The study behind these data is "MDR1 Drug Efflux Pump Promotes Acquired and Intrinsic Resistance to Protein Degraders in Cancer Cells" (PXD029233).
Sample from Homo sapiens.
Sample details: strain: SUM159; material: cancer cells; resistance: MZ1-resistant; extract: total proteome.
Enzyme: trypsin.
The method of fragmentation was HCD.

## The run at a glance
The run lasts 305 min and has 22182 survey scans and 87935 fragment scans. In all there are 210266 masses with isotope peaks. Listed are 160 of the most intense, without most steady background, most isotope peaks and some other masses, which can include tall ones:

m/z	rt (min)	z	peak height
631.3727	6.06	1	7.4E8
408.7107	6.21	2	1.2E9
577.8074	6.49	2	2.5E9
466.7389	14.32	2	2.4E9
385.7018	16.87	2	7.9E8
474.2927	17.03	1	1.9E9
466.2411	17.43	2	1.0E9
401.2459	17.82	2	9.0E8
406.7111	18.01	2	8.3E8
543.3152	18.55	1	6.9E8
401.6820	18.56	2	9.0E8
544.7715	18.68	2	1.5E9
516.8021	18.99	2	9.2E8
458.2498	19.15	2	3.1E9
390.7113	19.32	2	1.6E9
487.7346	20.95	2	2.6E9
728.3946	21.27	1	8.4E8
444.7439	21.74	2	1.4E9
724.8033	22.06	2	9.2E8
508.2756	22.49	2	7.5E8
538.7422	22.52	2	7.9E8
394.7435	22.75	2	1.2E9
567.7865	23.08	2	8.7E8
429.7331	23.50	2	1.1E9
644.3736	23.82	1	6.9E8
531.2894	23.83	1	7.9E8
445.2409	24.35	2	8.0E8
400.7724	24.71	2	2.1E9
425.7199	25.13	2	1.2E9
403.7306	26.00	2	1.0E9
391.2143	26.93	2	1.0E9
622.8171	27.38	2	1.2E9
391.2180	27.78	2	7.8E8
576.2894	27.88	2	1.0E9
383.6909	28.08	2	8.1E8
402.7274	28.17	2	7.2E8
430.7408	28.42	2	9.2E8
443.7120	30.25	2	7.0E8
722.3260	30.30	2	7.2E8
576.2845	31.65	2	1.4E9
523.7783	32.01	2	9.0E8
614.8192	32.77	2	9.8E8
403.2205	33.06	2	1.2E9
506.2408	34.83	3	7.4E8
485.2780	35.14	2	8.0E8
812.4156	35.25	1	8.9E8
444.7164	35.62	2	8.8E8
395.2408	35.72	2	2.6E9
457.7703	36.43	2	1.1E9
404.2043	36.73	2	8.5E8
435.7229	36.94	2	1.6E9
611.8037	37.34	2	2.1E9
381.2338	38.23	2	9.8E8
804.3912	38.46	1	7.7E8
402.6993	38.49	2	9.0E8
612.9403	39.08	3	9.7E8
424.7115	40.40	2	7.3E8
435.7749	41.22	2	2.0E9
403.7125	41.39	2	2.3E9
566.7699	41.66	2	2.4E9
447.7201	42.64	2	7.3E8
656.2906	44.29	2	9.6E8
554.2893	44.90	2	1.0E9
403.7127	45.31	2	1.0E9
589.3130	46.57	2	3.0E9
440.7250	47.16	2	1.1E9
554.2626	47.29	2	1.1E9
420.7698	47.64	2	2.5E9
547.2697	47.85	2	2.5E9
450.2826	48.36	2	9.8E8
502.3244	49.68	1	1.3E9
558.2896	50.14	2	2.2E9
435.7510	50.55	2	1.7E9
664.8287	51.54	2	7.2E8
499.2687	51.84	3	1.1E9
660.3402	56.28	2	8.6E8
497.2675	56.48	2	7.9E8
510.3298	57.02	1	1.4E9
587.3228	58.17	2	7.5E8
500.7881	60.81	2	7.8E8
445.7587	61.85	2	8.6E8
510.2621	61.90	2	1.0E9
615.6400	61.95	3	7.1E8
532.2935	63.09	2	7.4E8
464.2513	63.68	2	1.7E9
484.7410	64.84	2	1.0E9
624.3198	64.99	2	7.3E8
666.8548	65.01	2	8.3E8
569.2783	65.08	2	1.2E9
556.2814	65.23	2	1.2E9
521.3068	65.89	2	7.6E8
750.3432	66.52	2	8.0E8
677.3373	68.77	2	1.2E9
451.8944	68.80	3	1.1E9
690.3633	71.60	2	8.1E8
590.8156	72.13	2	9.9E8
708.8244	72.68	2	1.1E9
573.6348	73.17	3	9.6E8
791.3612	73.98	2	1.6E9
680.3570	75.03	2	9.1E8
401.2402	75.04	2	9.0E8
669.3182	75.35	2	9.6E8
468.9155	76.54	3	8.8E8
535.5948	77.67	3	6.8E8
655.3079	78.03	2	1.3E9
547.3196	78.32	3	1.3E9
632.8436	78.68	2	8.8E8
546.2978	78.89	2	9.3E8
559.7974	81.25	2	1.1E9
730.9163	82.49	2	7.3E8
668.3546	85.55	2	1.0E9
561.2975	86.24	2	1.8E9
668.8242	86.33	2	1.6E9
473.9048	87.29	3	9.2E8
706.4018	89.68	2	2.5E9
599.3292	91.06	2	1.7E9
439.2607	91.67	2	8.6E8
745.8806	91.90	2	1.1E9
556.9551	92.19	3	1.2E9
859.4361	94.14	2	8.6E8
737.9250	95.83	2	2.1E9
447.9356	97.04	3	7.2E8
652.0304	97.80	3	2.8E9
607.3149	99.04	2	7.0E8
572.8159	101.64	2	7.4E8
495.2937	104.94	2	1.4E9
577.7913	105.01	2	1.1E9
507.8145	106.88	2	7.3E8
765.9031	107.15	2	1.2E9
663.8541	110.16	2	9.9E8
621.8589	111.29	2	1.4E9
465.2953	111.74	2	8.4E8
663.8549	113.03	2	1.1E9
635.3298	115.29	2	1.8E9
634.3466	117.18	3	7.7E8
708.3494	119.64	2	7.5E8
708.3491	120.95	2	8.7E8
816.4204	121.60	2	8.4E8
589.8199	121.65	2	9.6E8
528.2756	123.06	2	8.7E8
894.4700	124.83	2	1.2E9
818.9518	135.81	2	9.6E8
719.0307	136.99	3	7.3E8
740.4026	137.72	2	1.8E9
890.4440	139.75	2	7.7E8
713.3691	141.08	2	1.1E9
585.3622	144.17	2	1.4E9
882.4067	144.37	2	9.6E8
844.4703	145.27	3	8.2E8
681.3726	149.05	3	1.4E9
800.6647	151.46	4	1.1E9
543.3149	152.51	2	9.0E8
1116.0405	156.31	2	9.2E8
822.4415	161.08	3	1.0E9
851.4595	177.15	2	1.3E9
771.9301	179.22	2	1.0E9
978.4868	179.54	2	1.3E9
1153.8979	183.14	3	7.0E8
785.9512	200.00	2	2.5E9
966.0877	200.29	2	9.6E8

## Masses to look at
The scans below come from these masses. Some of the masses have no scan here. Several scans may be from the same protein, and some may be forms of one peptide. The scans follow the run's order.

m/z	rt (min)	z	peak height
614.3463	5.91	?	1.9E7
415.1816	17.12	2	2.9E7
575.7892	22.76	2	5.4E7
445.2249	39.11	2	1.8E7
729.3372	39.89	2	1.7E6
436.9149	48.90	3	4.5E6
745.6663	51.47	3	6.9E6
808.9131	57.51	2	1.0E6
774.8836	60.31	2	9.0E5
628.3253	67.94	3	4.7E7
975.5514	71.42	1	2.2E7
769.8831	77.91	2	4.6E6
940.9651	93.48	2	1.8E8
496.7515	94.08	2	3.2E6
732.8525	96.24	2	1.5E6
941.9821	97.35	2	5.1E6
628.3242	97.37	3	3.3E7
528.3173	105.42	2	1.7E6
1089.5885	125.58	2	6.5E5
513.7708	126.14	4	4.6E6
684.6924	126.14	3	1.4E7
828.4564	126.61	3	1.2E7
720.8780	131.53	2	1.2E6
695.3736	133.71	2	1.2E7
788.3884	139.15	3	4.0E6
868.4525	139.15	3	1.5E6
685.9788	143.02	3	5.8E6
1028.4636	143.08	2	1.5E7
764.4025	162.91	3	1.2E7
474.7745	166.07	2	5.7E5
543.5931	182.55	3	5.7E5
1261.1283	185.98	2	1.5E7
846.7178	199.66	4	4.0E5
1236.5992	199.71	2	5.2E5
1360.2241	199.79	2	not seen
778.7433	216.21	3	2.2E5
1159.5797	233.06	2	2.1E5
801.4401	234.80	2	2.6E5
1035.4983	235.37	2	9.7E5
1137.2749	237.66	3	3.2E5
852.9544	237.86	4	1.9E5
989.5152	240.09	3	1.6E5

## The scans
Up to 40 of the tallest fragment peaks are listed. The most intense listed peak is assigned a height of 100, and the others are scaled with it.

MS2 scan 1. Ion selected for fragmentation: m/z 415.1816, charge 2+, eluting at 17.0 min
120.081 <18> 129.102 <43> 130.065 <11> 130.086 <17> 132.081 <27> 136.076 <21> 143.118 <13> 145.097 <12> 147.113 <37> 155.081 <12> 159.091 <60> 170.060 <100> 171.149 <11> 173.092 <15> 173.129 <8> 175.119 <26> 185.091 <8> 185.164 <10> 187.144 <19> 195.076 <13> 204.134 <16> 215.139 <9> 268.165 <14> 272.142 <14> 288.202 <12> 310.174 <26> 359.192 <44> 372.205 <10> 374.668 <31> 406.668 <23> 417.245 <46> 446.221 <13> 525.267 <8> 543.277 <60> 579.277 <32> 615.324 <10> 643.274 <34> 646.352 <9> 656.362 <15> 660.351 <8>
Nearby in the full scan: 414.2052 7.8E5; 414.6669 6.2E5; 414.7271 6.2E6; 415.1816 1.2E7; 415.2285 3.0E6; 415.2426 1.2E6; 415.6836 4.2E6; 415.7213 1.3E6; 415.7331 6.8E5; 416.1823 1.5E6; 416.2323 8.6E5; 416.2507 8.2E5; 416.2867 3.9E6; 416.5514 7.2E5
Candidate peptides:
* M[Oxidation]EGHDPK: 0.80
* something else: 0.20
Identified fragments: 129.102 y1-H2O, 130.086 y1-NH3, 147.113 y1, 359.192 y3, 406.668 precursor-NH3++

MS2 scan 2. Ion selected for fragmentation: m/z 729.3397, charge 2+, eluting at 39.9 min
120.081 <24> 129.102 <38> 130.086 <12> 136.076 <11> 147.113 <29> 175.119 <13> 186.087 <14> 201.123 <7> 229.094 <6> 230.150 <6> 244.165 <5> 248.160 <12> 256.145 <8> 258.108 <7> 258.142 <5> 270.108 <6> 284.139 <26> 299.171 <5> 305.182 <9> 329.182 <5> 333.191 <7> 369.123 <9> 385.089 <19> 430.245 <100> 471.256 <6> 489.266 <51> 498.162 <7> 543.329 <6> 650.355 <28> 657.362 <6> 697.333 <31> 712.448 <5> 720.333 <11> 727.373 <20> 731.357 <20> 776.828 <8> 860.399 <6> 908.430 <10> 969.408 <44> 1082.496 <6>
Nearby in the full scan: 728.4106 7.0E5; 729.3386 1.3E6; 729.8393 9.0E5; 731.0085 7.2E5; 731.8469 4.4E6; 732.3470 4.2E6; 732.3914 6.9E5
Candidate peptides:
* C[Pyro-carbamidomethyl]PQELSRDPSGTK: 0.70
* something else: 0.30
Identified fragments: 129.102 y1-H2O, 130.086 y1-NH3, 147.113 y1, 230.150 y2-H2O, 248.160 y2, 305.182 y3, 369.123 b3, 471.256 y5-H2O, 489.266 y5, 498.162 b4, 720.333 precursor-H2O++, 969.408 b8

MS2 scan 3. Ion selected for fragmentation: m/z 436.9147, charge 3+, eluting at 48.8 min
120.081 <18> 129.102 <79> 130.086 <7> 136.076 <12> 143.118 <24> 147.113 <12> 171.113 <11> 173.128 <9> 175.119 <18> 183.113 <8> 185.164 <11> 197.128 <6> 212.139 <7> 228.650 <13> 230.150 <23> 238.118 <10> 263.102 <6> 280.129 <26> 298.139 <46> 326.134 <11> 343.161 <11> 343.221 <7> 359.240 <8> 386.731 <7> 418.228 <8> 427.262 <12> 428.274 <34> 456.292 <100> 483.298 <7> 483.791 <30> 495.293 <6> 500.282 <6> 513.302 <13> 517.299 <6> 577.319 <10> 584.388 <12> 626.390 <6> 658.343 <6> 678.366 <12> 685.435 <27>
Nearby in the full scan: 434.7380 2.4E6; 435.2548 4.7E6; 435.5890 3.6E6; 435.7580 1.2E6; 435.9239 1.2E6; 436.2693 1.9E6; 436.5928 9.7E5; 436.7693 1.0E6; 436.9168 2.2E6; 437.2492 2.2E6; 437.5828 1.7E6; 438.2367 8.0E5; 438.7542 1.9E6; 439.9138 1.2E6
Candidate peptides:
* QAIINAAASQPPK: 0.45
* PVGQLADRPEVK: 0.20
* something else: 0.35
The evidence is split between these peptides.
Identified fragments for the first candidate: 129.102 y1-H2O, 130.086 y1-NH3, 147.113 y1, 171.113 y3++

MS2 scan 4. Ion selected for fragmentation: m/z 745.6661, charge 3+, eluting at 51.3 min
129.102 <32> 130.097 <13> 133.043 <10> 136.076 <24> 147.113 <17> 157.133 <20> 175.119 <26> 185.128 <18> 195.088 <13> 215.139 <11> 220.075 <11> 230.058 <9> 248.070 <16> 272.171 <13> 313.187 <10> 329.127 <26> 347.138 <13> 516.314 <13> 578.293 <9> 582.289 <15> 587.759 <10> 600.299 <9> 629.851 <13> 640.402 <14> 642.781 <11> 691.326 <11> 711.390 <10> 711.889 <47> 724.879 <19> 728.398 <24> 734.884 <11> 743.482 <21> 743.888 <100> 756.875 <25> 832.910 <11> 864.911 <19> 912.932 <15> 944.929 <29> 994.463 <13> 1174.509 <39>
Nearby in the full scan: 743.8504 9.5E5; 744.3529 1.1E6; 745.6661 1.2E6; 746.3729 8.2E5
Candidate peptides:
* C[Carbamidomethyl]SVC[Carbamidomethyl]SEPIM[Oxidation]PEPGRDETVR: 0.90
Identified fragments: 133.043 a1, 175.119 y1, 220.075 a2, 230.058 b2-H2O, 248.070 b2, 329.127 b3-H2O, 347.138 b3, 578.293 y10++, 724.879 y13-CH4SO++, 756.875 y13++, 832.910 y15-CH4SO++, 864.911 y15++, 912.932 y16-CH4SO++, 944.929 y16++, 994.463 y17++

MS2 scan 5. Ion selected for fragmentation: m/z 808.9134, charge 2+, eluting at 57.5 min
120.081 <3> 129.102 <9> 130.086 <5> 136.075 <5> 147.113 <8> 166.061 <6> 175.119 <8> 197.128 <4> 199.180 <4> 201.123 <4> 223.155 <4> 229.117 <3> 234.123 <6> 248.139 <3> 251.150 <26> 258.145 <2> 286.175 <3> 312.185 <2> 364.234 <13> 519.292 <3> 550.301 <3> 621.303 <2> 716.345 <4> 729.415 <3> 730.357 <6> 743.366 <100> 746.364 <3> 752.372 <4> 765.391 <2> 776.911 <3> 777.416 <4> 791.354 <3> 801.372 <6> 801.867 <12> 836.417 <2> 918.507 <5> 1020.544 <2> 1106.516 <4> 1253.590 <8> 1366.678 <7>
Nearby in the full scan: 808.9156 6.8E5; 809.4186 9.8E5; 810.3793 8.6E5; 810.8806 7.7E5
Candidate peptides:
* IHIFAQQNDQFQK: 0.99
Identified fragments: 120.081 immonium F, 129.102 y1-H2O, 130.086 y1-NH3, 147.113 y1, 223.155 a2, 251.150 b2, 258.145 y2-NH3, 364.234 b3, 550.301 y4, 743.366 y12-H2O++, 752.372 y12++, 1106.516 y9, 1253.590 y10, 1366.678 y11

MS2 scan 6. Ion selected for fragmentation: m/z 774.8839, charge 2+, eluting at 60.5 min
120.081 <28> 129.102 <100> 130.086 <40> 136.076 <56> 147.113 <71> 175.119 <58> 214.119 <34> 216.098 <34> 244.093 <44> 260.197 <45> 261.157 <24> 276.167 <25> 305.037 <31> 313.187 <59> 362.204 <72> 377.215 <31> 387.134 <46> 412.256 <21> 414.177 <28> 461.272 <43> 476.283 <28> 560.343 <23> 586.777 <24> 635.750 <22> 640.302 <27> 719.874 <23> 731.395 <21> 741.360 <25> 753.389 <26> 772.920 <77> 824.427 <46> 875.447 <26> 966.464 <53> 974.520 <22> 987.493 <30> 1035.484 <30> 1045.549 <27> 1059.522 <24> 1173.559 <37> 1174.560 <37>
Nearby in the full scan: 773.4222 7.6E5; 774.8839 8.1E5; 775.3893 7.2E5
Candidate peptides:
* EQM[Oxidation]VAVTEANEALK: 0.90
Identified fragments: 129.102 y1-H2O, 130.086 y1-NH3, 147.113 y1, 260.197 y2, 387.134 b3-H2O, 875.447 y8, 974.520 y9, 1045.549 y10

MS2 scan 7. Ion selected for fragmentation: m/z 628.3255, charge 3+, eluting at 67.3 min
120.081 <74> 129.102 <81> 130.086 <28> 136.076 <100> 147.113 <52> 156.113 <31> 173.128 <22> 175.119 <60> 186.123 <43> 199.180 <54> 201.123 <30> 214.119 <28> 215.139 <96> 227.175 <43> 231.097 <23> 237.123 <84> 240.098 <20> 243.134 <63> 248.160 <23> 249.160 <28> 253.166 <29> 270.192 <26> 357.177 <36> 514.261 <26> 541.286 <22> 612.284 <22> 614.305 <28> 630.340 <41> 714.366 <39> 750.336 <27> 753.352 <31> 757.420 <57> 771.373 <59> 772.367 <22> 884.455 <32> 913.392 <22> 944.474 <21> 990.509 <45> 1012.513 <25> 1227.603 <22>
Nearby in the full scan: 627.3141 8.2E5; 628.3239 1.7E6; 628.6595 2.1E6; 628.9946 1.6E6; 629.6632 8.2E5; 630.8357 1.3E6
Candidate peptides:
* LENVSLSQQLTETQHR: 0.99
Identified fragments: 175.119 y1, 215.139 a2, 243.134 b2, 357.177 b3, 541.286 y4, 614.305 y10++, 714.366 y12++, 753.352 y6-H2O, 771.373 y6, 884.455 y7, 1012.513 y8, 1227.603 y10

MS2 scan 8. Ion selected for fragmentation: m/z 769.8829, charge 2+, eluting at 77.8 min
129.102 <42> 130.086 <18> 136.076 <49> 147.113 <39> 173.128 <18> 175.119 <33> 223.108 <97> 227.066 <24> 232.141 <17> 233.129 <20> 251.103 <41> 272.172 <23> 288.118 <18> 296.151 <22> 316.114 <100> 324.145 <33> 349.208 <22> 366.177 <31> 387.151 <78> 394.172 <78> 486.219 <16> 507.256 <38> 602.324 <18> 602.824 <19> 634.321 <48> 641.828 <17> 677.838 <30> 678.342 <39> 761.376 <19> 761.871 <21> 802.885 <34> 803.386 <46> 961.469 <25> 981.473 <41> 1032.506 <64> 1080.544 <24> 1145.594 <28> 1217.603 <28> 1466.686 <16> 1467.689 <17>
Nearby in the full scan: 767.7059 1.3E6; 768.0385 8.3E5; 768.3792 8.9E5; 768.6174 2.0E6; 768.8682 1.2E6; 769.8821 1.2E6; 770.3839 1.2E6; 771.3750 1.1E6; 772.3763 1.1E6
Candidate peptides:
* [Acetyl]-VDHLANTEINSQR: 0.90
Identified fragments: 175.119 y1, 366.177 a3, 394.172 b3, 507.256 b4, 641.828 y11++, 961.469 y8, 1032.506 y9, 1145.594 y10

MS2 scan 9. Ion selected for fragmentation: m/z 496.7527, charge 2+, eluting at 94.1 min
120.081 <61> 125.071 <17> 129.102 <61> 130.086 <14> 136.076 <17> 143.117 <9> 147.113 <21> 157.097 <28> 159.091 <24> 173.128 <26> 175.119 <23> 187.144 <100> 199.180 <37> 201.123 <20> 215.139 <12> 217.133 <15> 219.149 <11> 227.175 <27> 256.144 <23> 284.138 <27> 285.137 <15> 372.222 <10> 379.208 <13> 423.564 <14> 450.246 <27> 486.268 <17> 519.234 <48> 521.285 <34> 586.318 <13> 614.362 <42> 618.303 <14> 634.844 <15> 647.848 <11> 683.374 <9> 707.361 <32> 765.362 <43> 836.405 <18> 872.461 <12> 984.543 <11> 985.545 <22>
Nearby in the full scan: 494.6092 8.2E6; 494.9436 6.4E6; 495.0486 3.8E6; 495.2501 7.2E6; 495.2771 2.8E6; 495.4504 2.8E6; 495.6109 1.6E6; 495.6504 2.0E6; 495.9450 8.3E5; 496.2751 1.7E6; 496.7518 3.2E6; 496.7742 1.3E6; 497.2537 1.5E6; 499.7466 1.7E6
Candidate peptides:
* GVEWAAFGR: 0.99
Identified fragments: 120.081 immonium F, 129.102 a2, 157.097 b2, 159.091 immonium W, 175.119 y1, 379.208 y3, 450.246 y4, 521.285 y5, 707.361 y6, 836.405 y7

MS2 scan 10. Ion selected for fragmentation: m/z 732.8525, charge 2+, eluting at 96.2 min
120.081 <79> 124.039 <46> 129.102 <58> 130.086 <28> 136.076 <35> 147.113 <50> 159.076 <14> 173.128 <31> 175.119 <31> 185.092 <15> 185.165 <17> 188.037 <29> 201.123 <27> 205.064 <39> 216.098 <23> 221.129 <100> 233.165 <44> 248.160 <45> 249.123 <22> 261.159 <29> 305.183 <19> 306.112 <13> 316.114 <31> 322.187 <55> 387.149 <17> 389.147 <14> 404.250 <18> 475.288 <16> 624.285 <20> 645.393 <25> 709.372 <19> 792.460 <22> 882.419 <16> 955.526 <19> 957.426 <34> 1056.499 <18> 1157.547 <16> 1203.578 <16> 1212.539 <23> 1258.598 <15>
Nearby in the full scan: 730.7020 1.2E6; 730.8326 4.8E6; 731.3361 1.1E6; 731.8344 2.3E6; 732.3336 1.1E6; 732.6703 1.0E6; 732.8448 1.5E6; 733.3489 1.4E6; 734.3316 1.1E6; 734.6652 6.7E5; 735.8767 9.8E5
Candidate peptides:
* TGGM[Oxidation]M[Oxidation]YFGLAGVTK: 0.90
Identified fragments: 120.081 immonium F, 129.102 y1-H2O, 130.086 y1-NH3, 136.076 immonium Y, 147.113 y1, 159.076 b2, 216.098 b3, 248.160 y2, 404.250 y4, 475.288 y5, 645.393 y7, 792.460 y8, 955.526 y9

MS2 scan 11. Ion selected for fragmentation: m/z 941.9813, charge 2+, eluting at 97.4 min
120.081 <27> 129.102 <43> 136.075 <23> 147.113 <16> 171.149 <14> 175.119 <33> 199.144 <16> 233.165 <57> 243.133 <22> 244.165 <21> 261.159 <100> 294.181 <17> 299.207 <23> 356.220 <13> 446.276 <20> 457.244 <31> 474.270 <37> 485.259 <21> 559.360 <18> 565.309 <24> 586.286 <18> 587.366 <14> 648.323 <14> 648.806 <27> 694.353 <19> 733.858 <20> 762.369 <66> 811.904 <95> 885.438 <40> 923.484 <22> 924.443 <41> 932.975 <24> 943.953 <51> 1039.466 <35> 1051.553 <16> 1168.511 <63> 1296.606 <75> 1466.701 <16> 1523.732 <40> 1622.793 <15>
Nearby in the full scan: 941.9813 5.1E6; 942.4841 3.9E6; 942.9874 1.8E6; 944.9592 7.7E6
Candidate peptides:
* IFVGGIKEDTEEYNLR: 0.99
Identified fragments: 120.081 immonium F, 136.075 immonium Y, 175.119 y1, 233.165 a2, 261.159 b2, 299.207 internal GIK, 446.276 a5, 474.270 b5, 565.309 y4, 648.806 y10++, 694.353 y5, 733.858 y12++, 762.369 y13++, 811.904 y14++, 885.438 y15++, 924.443 y7, 932.975 precursor-H2O++, 1039.466 y8, 1168.511 y9, 1296.606 y10, 1466.701 y12, 1523.732 y13, 1622.793 y14

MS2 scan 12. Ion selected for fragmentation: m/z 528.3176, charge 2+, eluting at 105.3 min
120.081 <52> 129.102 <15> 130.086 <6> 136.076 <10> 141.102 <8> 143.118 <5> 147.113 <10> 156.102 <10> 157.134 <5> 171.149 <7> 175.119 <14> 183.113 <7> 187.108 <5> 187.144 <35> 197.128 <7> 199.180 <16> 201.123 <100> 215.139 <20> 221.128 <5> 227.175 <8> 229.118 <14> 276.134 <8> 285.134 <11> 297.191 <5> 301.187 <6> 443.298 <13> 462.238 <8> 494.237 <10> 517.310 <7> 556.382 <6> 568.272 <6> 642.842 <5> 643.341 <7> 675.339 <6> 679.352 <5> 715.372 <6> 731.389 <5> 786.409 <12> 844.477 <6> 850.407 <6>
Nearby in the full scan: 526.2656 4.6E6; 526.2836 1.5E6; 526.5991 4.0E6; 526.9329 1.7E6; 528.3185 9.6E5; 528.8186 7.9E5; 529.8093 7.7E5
Candidate peptides:
* [Gln->pyro-Glu]-QLFQLPAKK: 0.85
* something else: 0.15
Identified fragments: 120.081 immonium F, 129.102 y1-H2O, 130.086 y1-NH3, 147.113 y1, 197.128 a2, 443.298 y4, 556.382 y5

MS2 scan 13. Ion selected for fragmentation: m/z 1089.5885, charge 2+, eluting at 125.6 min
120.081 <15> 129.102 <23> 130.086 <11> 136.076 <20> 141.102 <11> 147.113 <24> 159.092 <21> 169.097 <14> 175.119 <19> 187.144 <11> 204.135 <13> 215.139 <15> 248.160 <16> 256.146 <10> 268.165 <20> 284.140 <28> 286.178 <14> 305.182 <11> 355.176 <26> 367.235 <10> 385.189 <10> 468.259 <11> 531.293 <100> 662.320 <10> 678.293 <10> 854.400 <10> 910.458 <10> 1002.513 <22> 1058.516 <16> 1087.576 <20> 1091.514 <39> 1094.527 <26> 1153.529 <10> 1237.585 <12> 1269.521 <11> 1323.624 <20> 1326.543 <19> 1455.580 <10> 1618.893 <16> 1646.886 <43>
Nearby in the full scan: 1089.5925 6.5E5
Candidate peptides:
* SRQPPLVTGISPNEGIPWTK picked at isotope +1: 0.60
* something else: 0.40
Identified fragments: 129.102 y1-H2O, 130.086 y1-NH3, 147.113 y1, 159.092 immonium W, 248.160 y2, 268.165 internal GIP, 355.176 b3-NH3, 385.189 internal PWT, 531.293 y4, 1618.893 a16, 1646.886 b16

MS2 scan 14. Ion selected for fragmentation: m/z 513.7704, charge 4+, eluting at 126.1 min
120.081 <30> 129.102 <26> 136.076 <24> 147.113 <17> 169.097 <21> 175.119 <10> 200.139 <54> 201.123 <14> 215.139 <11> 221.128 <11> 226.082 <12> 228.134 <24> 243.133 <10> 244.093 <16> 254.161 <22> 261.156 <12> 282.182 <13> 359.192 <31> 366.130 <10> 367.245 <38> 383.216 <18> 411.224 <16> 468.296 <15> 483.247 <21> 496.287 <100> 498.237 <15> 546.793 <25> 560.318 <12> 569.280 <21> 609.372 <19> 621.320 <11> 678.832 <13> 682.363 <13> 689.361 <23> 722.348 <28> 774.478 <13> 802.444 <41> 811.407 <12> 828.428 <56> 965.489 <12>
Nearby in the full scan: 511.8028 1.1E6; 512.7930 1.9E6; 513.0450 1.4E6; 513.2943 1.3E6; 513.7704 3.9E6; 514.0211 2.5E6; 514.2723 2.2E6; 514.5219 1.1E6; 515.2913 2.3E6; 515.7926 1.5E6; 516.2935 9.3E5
Candidate peptides:
* RPIELSDYIHPVC[Carbamidomethyl]LPDK: 0.99
Identified fragments: 129.102 y1-H2O, 136.076 immonium Y, 147.113 y1, 175.119 b3-H2O++, 201.123 internal LS, 215.139 internal IE-CO, 243.133 internal IE, 254.161 b2, 359.192 y3, 366.130 internal SDY, 367.245 b3, 468.296 a4, 483.247 y8++, 496.287 b4, 609.372 b5, 621.320 y10++, 678.832 y11++, 722.348 y12++, 811.407 y7-NH3, 828.428 y7, 965.489 y8

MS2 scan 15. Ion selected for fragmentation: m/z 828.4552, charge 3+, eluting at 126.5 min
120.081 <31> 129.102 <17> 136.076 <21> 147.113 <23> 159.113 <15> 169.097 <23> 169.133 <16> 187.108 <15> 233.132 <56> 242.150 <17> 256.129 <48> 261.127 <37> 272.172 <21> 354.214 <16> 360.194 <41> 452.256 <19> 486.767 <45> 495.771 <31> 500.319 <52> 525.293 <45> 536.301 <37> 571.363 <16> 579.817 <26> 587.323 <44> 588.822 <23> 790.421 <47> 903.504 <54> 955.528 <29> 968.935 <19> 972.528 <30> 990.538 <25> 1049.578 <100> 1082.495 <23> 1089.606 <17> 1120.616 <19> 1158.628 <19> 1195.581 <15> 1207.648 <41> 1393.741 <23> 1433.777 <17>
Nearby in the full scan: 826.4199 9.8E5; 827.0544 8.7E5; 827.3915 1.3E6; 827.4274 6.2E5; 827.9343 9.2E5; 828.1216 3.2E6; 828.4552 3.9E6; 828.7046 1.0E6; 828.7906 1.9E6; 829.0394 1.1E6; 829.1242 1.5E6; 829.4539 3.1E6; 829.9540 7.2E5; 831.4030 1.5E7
Candidate peptides:
* [Carbamyl]-AAPRPSPAISVSVSAPAFYAPQKK: 0.25
* something else: 0.75
Identified fragments: 120.081 immonium F, 129.102 y1-H2O, 136.076 immonium Y, 147.113 y1, 242.150 y4-NH3++, 256.129 internal SPA, 354.214 internal PQK, 500.319 y4, 525.293 y9++, 790.421 y15++, 1049.578 y9, 1120.616 y10, 1207.648 y11, 1393.741 y13

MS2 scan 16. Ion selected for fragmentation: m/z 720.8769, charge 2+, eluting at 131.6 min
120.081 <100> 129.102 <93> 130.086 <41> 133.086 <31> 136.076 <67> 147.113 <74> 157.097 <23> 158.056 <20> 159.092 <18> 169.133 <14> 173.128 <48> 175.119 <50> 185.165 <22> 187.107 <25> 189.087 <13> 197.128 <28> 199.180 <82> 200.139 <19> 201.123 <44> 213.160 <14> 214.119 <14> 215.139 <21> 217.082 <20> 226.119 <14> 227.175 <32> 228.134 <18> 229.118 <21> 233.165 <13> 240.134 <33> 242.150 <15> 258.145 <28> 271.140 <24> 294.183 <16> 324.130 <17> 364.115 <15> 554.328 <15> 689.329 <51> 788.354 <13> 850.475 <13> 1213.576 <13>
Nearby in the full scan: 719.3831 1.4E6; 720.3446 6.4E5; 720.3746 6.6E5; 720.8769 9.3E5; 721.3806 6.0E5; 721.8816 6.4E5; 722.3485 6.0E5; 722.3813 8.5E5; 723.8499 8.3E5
Candidate peptides:
* LLDTM[Oxidation]VDTFLQK picked at isotope +1: 0.55
* something else: 0.45
Identified fragments: 120.081 immonium F, 129.102 y1-H2O, 130.086 y1-NH3, 147.113 y1, 199.180 a2, 227.175 b2, 258.145 y2-NH3, 364.115 internal DTM[Oxidation], 850.475 y7, 1213.576 y10

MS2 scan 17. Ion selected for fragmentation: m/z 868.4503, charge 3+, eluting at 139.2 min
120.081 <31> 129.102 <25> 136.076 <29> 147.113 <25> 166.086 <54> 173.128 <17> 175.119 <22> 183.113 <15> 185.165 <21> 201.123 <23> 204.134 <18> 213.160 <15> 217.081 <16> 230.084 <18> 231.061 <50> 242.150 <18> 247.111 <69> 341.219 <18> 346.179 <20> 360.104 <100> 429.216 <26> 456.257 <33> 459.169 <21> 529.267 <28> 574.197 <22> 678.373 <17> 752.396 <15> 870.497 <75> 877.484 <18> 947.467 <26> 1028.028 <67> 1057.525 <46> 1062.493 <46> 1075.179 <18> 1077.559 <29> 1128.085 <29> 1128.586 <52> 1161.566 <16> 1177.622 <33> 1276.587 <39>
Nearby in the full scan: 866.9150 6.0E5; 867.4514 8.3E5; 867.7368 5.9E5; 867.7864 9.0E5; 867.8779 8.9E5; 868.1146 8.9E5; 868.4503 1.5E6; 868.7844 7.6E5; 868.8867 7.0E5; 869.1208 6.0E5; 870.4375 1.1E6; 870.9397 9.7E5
Candidate peptides:
* VM[Oxidation]VTVGEDGLLDTVARPESLQQAR picked at isotope +3: 0.90
Identified fragments: 175.119 y1, 183.113 b2-CH4SO, 247.111 b2, 346.179 b3, 429.216 b4-H2O, 678.373 y12++, 752.396 y21+++, 877.484 y16++, 1028.028 y19++, 1077.559 y20++, 1128.085 y21++, 1128.586 y21++ 13C, 1177.622 y22++

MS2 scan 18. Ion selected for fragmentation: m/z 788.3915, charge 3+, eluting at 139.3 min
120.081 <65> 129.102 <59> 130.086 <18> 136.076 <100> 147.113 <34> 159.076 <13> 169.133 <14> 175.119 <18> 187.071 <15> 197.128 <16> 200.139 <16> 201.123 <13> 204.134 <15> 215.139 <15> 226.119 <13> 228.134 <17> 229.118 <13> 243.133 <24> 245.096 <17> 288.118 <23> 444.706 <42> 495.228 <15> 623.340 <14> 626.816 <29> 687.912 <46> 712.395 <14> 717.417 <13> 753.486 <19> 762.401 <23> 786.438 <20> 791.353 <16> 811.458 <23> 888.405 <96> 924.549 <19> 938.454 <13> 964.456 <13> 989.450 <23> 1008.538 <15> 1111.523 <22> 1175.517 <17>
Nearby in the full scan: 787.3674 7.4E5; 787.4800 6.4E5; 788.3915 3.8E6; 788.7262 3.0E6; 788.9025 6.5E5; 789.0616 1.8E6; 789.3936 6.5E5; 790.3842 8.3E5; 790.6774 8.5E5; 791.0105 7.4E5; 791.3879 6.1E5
Candidate peptides:
* APTIETVVLYTGETPSEQDQGK: 0.90
Identified fragments: 129.102 y1-H2O, 130.086 y1-NH3, 136.076 immonium Y, 147.113 y1, 159.076 internal TG, 187.071 internal GE, 197.128 internal TI-H2O, 201.123 internal TV, 204.134 y2, 215.139 internal TI, 243.133 internal IE, 288.118 internal TGE, 444.706 y8++, 495.228 y9++, 791.353 y7, 811.458 b8, 888.405 y8, 989.450 y9, 1175.517 y11

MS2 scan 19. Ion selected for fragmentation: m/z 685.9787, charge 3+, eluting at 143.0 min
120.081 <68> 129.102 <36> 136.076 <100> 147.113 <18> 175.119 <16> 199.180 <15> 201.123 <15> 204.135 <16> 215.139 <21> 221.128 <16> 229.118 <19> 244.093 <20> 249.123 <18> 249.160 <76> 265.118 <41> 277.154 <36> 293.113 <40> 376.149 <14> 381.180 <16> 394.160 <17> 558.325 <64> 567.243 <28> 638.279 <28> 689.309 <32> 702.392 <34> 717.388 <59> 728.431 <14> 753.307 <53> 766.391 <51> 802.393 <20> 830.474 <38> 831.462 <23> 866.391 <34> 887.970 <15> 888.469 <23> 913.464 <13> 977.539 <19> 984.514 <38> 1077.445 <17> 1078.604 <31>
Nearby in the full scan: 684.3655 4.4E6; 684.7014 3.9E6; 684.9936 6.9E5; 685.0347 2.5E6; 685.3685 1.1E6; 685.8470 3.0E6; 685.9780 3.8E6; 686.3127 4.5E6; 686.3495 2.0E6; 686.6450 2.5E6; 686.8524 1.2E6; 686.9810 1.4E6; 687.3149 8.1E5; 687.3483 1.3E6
Candidate peptides:
* ELGGESNFGDALLDAGESM[Oxidation]K: 0.90
Identified fragments: 120.081 immonium F, 129.102 y1-H2O, 147.113 y1, 215.139 a2, 244.093 internal GGE, 381.180 y3, 567.243 y5, 638.279 y6, 689.309 y7-CH4SO, 753.307 y7, 802.393 y8-CH4SO, 866.391 y8, 1077.445 b11

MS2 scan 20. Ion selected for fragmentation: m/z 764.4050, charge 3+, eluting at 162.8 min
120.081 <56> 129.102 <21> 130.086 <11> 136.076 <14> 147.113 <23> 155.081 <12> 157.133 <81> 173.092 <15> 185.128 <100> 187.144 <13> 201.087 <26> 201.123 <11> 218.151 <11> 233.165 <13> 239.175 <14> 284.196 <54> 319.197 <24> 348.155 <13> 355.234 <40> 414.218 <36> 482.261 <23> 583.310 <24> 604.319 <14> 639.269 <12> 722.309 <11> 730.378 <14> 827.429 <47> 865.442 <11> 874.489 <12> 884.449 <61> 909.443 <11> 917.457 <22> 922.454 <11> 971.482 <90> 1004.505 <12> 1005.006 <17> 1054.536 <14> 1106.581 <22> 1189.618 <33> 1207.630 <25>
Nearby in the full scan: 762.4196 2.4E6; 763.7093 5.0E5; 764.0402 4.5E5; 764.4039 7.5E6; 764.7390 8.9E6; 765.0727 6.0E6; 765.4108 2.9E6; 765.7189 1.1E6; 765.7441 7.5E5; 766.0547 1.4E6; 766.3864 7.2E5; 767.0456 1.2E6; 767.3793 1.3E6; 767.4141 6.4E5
Candidate peptides:
* ALVAIGTHDLDTLSGPFTYTAK: 0.99
Identified fragments: 120.081 immonium F, 129.102 y1-H2O, 130.086 y1-NH3, 136.076 immonium Y, 147.113 y1, 155.081 internal GP, 157.133 a2, 173.092 internal TA, 185.128 b2, 201.123 y2-NH3, 218.151 y2, 284.196 b3, 319.197 y3, 355.234 b4, 414.218 y7++, 482.261 y4, 583.310 y5, 604.319 b12++, 730.378 y6, 827.429 y7, 884.449 y8, 971.482 y9, 1004.505 y19++, 1005.006 y19++ 13C, 1106.581 b11, 1189.618 b12-H2O, 1207.630 b12

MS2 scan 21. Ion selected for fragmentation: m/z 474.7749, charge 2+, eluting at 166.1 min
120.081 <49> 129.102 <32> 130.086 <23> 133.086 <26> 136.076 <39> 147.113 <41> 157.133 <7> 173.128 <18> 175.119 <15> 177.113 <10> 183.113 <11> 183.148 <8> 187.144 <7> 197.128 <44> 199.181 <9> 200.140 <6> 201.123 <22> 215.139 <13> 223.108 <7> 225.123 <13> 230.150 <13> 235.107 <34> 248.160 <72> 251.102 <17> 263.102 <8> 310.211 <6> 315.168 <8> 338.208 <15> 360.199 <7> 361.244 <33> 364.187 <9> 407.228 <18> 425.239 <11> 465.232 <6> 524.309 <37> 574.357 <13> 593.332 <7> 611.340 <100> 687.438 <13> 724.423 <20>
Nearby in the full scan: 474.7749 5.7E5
Candidate peptides:
* [Gln->pyro-Glu]-QLLSYITK: 0.99
Identified fragments: 129.102 y1-H2O, 130.086 y1-NH3, 136.076 immonium Y, 147.113 y1, 173.128 internal LS-CO, 183.113 internal LS-H2O, 187.144 internal IT-CO, 197.128 a2, 201.123 internal LS, 215.139 internal IT, 223.108 internal SY-CO, 225.123 b2, 230.150 y2-H2O, 248.160 y2, 251.102 internal SY, 310.211 a3, 338.208 b3, 361.244 y3, 364.187 internal LSY, 407.228 b4-H2O, 425.239 b4, 465.232 internal SYIT, 524.309 y4, 593.332 y5-H2O, 611.340 y5, 724.423 y6

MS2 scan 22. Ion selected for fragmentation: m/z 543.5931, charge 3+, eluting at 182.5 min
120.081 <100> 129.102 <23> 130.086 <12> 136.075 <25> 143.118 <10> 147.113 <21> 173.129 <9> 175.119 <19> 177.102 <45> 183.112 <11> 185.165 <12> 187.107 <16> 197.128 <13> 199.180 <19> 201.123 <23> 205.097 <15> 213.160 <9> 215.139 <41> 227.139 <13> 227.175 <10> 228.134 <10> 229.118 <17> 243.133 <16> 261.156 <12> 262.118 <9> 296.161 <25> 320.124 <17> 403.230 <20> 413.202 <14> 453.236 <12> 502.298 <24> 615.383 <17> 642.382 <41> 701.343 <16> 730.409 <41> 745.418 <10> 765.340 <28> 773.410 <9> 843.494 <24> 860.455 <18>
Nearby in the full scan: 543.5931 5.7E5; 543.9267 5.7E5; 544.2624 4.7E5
Candidate peptides:
* GFDVFNALDLM[Oxidation]ENK: 0.90
Identified fragments: 120.081 immonium F, 129.102 y1-H2O, 130.086 y1-NH3, 147.113 y1, 177.102 a2, 205.097 b2, 261.156 y2, 320.124 b3, 701.343 y6-CH4SO, 765.340 y6

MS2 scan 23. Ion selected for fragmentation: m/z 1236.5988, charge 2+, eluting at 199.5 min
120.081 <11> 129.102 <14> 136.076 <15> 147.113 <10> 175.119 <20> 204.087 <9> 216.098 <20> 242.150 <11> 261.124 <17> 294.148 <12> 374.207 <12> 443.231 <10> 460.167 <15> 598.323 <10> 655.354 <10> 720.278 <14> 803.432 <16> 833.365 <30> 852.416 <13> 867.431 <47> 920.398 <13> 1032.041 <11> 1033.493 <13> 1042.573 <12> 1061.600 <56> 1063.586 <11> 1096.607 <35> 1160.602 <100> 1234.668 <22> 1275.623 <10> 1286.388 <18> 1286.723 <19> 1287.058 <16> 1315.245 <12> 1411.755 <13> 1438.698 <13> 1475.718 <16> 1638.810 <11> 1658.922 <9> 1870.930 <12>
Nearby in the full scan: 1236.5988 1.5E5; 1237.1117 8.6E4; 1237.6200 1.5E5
Candidate peptides:
* SQEDPYLSIYDPPVPDFTIM[Oxidation]K picked at isotope +1: 0.90
Identified fragments: 120.081 immonium F, 129.102 y1-H2O, 136.076 immonium Y, 147.113 y1, 216.098 b2, 261.124 internal PY, 294.148 y2, 374.207 internal PYL, 460.167 b4, 655.354 y5, 720.278 b6, 803.432 y7-CH4SO, 833.365 b7, 867.431 y7, 920.398 b8, 1033.493 b9, 1096.607 y10-CH4SO, 1160.602 y10, 1275.623 y11, 1438.698 y12, 1638.810 y14

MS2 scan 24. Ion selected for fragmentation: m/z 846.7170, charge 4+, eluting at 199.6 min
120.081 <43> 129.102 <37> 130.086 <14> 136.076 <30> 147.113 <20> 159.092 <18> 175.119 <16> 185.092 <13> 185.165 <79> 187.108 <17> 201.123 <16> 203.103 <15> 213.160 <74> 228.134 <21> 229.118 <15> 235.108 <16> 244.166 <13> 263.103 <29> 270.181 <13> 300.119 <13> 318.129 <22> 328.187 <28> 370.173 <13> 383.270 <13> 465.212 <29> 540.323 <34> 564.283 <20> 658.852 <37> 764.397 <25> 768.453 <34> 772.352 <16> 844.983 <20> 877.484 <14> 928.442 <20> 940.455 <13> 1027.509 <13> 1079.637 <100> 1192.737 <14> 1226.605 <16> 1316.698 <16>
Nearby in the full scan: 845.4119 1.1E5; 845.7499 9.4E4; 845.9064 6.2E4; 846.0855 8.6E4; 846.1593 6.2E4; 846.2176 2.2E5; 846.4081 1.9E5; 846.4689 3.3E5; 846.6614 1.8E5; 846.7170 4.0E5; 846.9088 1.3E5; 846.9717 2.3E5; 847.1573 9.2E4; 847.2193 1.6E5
Candidate peptides: unidentified

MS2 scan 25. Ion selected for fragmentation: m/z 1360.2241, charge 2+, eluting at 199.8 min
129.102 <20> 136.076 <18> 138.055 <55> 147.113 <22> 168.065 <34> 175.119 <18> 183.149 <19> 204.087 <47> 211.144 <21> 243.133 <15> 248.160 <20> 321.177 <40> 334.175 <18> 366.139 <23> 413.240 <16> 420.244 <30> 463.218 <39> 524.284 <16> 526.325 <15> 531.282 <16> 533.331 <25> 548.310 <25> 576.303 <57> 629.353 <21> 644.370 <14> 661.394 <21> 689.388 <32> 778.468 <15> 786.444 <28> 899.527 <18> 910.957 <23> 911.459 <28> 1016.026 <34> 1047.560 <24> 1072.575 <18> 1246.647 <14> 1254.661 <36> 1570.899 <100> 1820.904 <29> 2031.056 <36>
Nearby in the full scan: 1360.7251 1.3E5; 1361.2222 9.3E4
Candidate peptides:
* YGIEILPLPVM[Oxidation]GGQSQSSDVVIVSSK: 0.90
Identified fragments: 129.102 y1-H2O, 136.076 immonium Y, 147.113 y1, 183.149 internal LP-CO, 211.144 internal LP, 243.133 internal IE, 321.177 y3, 334.175 b3, 413.240 internal GIEI, 420.244 y4, 463.218 b4, 533.331 y5, 548.310 a5, 576.303 b5, 661.394 a6, 689.388 b6, 786.444 b7, 899.527 b8, 910.957 y18++, 911.459 y18++ 13C, 1016.026 y20++, 1072.575 y21++, 1820.904 y18, 2031.056 y20

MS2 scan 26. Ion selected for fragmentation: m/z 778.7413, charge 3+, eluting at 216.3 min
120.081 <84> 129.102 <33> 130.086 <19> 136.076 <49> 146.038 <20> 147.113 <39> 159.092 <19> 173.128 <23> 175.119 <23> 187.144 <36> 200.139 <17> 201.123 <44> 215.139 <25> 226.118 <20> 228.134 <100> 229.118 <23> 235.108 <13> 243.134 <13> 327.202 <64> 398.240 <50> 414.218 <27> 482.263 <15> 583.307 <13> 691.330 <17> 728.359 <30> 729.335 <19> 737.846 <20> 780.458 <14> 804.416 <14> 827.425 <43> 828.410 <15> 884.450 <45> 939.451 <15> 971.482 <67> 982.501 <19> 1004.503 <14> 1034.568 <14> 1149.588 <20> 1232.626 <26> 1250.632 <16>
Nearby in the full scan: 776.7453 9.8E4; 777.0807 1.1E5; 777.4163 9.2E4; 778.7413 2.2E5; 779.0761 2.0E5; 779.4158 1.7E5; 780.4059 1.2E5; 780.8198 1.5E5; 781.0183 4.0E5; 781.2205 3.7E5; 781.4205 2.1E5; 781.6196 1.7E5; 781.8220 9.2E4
Against scan 20, this peptide measures about 43.01 Da heavier. Recurring here: that scan's y1, y4, y5, y7, y7++, y8, y9 and y19++. Moved by the same mass: that scan's b2 to 228.134, b3 to 327.202, b4 to 398.240, b11 to 1149.588, b12 to 1250.632.
Candidate peptides:
* [Carbamyl]-ALVAIGTHDLDTLSGPFTYTAK: 0.85
* something else: 0.15
Identified fragments: 120.081 immonium F, 129.102 y1-H2O, 130.086 y1-NH3, 136.076 immonium Y, 147.113 y1, 187.144 internal TL-CO, 200.139 a2, 201.123 y2-NH3, 215.139 internal TL, 228.134 b2, 229.118 internal DL, 327.202 b3, 398.240 b4, 414.218 y7++, 482.263 y4, 583.307 y5, 827.425 y7, 884.450 y8, 971.482 y9, 1004.503 y19++, 1034.568 b10, 1149.588 b11, 1232.626 b12-H2O, 1250.632 b12

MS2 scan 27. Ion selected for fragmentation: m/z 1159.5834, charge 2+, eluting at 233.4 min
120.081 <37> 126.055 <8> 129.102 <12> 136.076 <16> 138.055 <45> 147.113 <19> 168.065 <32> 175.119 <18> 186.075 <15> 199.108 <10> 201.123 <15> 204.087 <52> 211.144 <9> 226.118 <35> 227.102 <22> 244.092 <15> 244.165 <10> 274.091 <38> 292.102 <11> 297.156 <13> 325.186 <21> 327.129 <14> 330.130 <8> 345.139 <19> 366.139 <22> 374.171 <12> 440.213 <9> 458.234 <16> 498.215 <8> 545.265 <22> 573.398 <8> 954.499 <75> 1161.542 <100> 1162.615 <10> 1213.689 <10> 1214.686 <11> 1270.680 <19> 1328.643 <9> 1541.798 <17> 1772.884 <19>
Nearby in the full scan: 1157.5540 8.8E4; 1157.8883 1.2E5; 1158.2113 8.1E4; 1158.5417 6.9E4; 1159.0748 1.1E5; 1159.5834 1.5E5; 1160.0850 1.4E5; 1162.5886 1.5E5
Candidate peptides:
* QDTISPEFEPVFSLFAFTNK picked at isotope +1: 0.85
* something else: 0.15
Identified fragments: 120.081 immonium F, 129.102 y1-H2O, 147.113 y1, 244.092 b2, 327.129 b3-H2O, 345.139 b3, 374.171 internal PEF, 440.213 b4-H2O, 1270.680 y11, 1772.884 y15

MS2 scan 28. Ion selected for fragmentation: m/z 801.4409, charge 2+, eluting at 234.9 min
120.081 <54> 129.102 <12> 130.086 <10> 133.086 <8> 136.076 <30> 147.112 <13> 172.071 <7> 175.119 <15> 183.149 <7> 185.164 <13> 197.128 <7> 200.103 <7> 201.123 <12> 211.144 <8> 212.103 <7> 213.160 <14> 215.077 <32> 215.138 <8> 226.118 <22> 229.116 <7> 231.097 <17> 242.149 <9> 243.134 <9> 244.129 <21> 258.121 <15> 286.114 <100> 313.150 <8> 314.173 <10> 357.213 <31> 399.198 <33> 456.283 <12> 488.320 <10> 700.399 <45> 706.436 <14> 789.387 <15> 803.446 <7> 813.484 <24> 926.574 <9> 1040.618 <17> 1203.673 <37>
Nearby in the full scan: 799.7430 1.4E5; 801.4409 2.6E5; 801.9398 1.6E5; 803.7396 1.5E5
Candidate peptides:
* [Carbamyl]-GNAIYNLLPDIISR: 0.85
* something else: 0.15
Identified fragments: 136.076 immonium Y, 175.119 y1, 183.149 internal LP-CO, 201.123 internal IS, 211.144 internal LP, 215.077 b2, 229.116 internal DI, 258.121 a3, 286.114 b3, 399.198 b4, 488.320 y4, 700.399 y6, 789.387 b7, 813.484 y7, 926.574 y8, 1040.618 y9, 1203.673 y10

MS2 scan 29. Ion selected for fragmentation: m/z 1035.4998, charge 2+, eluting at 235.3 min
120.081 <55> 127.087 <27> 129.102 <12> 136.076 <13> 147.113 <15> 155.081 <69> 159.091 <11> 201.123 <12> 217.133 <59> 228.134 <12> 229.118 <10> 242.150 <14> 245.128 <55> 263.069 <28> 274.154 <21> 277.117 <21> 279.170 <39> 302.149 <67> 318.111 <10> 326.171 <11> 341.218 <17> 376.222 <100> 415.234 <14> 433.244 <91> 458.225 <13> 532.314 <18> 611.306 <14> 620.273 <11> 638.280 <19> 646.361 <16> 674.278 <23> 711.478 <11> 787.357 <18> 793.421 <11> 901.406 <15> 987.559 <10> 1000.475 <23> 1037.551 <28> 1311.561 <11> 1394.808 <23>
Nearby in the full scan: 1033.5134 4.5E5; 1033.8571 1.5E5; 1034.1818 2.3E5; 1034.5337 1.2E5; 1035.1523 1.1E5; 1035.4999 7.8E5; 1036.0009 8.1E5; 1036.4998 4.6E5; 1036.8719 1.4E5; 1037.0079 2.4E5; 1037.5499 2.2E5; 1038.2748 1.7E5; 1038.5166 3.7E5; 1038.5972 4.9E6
Candidate peptides:
* FELTM[Oxidation]PC[Carbamidomethyl]SSLEINVGPFL: 0.90
Identified fragments: 120.081 immonium F, 277.117 b2, 279.170 y2, 302.149 internal GPF, 376.222 y3, 415.234 y4-H2O, 433.244 y4, 532.314 y5, 620.273 b5-H2O, 638.280 b5, 646.361 y6, 674.278 internal PC[Carbamidomethyl]SSLE, 1311.561 b11

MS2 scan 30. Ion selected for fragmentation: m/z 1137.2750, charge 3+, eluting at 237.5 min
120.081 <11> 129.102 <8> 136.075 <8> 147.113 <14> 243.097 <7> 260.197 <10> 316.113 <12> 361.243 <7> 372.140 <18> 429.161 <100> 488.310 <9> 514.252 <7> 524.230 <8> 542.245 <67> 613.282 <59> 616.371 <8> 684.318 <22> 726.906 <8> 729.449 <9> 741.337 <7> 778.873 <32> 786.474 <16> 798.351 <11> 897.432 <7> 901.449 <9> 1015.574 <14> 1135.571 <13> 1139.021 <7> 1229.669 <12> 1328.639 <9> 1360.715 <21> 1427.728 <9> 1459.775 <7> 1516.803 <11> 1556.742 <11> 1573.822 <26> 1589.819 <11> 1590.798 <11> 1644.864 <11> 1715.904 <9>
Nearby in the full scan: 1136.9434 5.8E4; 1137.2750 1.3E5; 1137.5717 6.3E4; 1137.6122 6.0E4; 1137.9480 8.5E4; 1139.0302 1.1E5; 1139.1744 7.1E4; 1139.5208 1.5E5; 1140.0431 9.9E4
Candidate peptides:
* LGLAEQSVLAALSQAVSLTPPGQEFPPAM[Oxidation]VDAGK picked at isotope +1: 0.40
* VTVTSLAGQRPPEVEGTSPEEHRLIPRTPGAK: 0.15
* something else: 0.45
The evidence is split between these peptides.
Identified fragments for the first candidate: 120.081 immonium F, 129.102 y1-H2O, 147.113 y1, 778.873 y15++, 901.449 y9, 1556.742 y15

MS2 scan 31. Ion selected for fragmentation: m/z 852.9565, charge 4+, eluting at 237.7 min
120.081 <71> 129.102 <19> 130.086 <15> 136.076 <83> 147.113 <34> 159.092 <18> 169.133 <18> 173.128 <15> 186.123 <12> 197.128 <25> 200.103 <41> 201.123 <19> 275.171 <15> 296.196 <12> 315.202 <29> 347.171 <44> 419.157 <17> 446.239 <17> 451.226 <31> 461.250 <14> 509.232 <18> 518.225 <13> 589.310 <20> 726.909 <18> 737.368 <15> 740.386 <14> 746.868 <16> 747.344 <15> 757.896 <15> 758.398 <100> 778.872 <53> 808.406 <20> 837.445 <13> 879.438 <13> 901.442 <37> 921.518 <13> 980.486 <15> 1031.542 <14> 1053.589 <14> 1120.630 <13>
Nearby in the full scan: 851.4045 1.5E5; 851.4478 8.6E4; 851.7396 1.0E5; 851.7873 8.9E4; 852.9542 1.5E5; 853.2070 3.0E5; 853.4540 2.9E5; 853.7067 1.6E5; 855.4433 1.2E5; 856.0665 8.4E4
Candidate peptides:
* LGLAEQSVLAALSQAVSLTPPGQEFPPAM[Oxidation]VDAGK: 0.60
* something else: 0.40
Identified fragments: 120.081 immonium F, 129.102 y1-H2O, 130.086 y1-NH3, 147.113 y1, 186.123 y2-H2O, 275.171 y3, 451.226 y9++, 509.232 internal PPGQE, 778.872 y15++, 837.445 y9-CH4SO, 901.442 y9, 1053.589 b11

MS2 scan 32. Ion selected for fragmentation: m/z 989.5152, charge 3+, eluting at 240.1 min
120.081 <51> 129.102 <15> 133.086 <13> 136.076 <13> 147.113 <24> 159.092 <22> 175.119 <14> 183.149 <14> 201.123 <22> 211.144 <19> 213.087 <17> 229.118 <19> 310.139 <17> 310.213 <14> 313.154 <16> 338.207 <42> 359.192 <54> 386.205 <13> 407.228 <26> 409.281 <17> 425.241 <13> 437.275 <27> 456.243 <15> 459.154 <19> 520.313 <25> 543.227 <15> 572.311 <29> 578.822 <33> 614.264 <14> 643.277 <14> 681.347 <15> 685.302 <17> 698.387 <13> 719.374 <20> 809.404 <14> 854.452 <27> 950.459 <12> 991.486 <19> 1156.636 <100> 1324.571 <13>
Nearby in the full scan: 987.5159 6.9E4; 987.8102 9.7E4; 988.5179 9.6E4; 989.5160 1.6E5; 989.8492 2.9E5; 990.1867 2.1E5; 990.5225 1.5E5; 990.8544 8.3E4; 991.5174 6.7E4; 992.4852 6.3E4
Candidate peptides:
* [Gln->pyro-Glu]-QILVDEAGM[Oxidation]ATEPETLIPLVQFPQAEK: 0.90
Identified fragments: 120.081 immonium F, 129.102 y1-H2O, 147.113 y1, 183.149 internal IP-CO, 211.144 internal IP, 310.213 a3, 338.207 b3, 409.281 a4, 437.275 b4, 578.822 y10++, 681.347 b6, 719.374 y6, 809.404 b8, 1156.636 y10

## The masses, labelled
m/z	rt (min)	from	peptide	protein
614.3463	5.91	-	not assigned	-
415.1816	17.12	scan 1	M[Oxidation]EGHDPK (uncertain)	a variant or close relative of HNRNPA3, if the peptide is right
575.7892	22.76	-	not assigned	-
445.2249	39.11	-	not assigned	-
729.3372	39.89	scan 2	C[Pyro-carbamidomethyl]PQELSRDPSGTK (uncertain)	NCAPD2, if the peptide is right
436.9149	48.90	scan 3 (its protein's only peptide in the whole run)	QAIINAAASQPPK (only a guess)	ZNF532, if the peptide is right (rests on one peptide)
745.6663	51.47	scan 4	C[Carbamidomethyl]SVC[Carbamidomethyl]SEPIM[Oxidation]PEPGRDETVR	ZYX
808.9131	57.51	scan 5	IHIFAQQNDQFQK	ELP2
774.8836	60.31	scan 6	EQM[Oxidation]VAVTEANEALK	GOLGA3
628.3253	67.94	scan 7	LENVSLSQQLTETQHR	GOLGA3
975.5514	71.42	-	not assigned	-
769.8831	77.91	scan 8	[Acetyl]-VDHLANTEINSQR	PLEKHF1
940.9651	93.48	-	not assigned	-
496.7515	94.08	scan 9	GVEWAAFGR	ELP2
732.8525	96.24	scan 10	TGGM[Oxidation]M[Oxidation]YFGLAGVTK	DIP2B
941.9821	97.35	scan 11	IFVGGIKEDTEEYNLR	HNRNPA3
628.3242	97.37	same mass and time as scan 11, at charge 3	IFVGGIKEDTEEYNLR	HNRNPA3
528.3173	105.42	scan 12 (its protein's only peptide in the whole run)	[Gln->pyro-Glu]-QLFQLPAKK	MORF4L2 (rests on one peptide)
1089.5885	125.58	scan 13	SRQPPLVTGISPNEGIPWTK picked at isotope +1 (uncertain)	EXOC2, if the peptide is right
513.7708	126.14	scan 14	RPIELSDYIHPVC[Carbamidomethyl]LPDK	F2 of Bos taurus, a contaminant
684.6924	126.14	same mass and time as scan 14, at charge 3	RPIELSDYIHPVC[Carbamidomethyl]LPDK	F2 of Bos taurus, a contaminant
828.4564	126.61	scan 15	[Carbamyl]-AAPRPSPAISVSVSAPAFYAPQKK (only a guess)	ZYX, if the peptide is right
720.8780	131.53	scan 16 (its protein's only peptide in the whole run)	LLDTM[Oxidation]VDTFLQK picked at isotope +1 (uncertain)	PMF1, if the peptide is right (rests on one peptide)
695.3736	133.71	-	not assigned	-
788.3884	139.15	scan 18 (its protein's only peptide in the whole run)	APTIETVVLYTGETPSEQDQGK	MRPL32 (rests on one peptide)
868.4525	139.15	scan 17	VM[Oxidation]VTVGEDGLLDTVARPESLQQAR picked at isotope +3	HELZ2
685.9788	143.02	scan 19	ELGGESNFGDALLDAGESM[Oxidation]K	SH3GL1
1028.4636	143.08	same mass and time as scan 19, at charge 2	ELGGESNFGDALLDAGESM[Oxidation]K	SH3GL1
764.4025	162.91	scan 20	ALVAIGTHDLDTLSGPFTYTAK	FARSB
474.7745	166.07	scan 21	[Gln->pyro-Glu]-QLLSYITK	NCAPD2
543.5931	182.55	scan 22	GFDVFNALDLM[Oxidation]ENK	NMT1 (or a close relative)
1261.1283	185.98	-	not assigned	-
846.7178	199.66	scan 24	not assigned	-
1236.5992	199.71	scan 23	SQEDPYLSIYDPPVPDFTIM[Oxidation]K picked at isotope +1	MPI
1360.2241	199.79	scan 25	YGIEILPLPVM[Oxidation]GGQSQSSDVVIVSSK	OS9
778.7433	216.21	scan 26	[Carbamyl]-ALVAIGTHDLDTLSGPFTYTAK	FARSB
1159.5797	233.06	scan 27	QDTISPEFEPVFSLFAFTNK picked at isotope +1	ELP2
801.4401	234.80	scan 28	[Carbamyl]-GNAIYNLLPDIISR	NCAPD2
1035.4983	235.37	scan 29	FELTM[Oxidation]PC[Carbamidomethyl]SSLEINVGPFL	FARSB
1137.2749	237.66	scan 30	LGLAEQSVLAALSQAVSLTPPGQEFPPAM[Oxidation]VDAGK picked at isotope +1 (only a guess)	LIG1, if the peptide is right
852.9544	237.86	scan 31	LGLAEQSVLAALSQAVSLTPPGQEFPPAM[Oxidation]VDAGK (uncertain)	LIG1, if the peptide is right
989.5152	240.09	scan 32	[Gln->pyro-Glu]-QILVDEAGM[Oxidation]ATEPETLIPLVQFPQAEK	HELZ2

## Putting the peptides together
- Scans 5, 9 and 27: 3 peptides of Elongator complex protein 2 (ELP2, Q6IA86). These scans cover residues 187-199, 212-220 and 644-663 of its 826 residues.
- Scans 6 and 7: 2 peptides of Golgin subfamily A member 3 (GOLGA3, Q08378). These scans cover residues 615-630 and 944-957 of its 1498 residues.
- Scans 17 and 32: 2 peptides of 3'-5' exoribonuclease HELZ2 (HELZ2, Q9BYK8). These scans cover residues 1332-1355 and 2603-2629 of its 2896 residues.
- Scans 20, 26 and 29: 2 peptides of Phenylalanine--tRNA ligase beta subunit (FARSB, Q9NSD9). These scans cover residues 155-176 and 572-589 of its 589 residues.
- Scans 21 and 28: 2 peptides of Condensin complex subunit 1 (NCAPD2, Q15021). These scans cover residues 1160-1173 and 1192-1199 of its 1401 residues. Scan 2 may belong here too.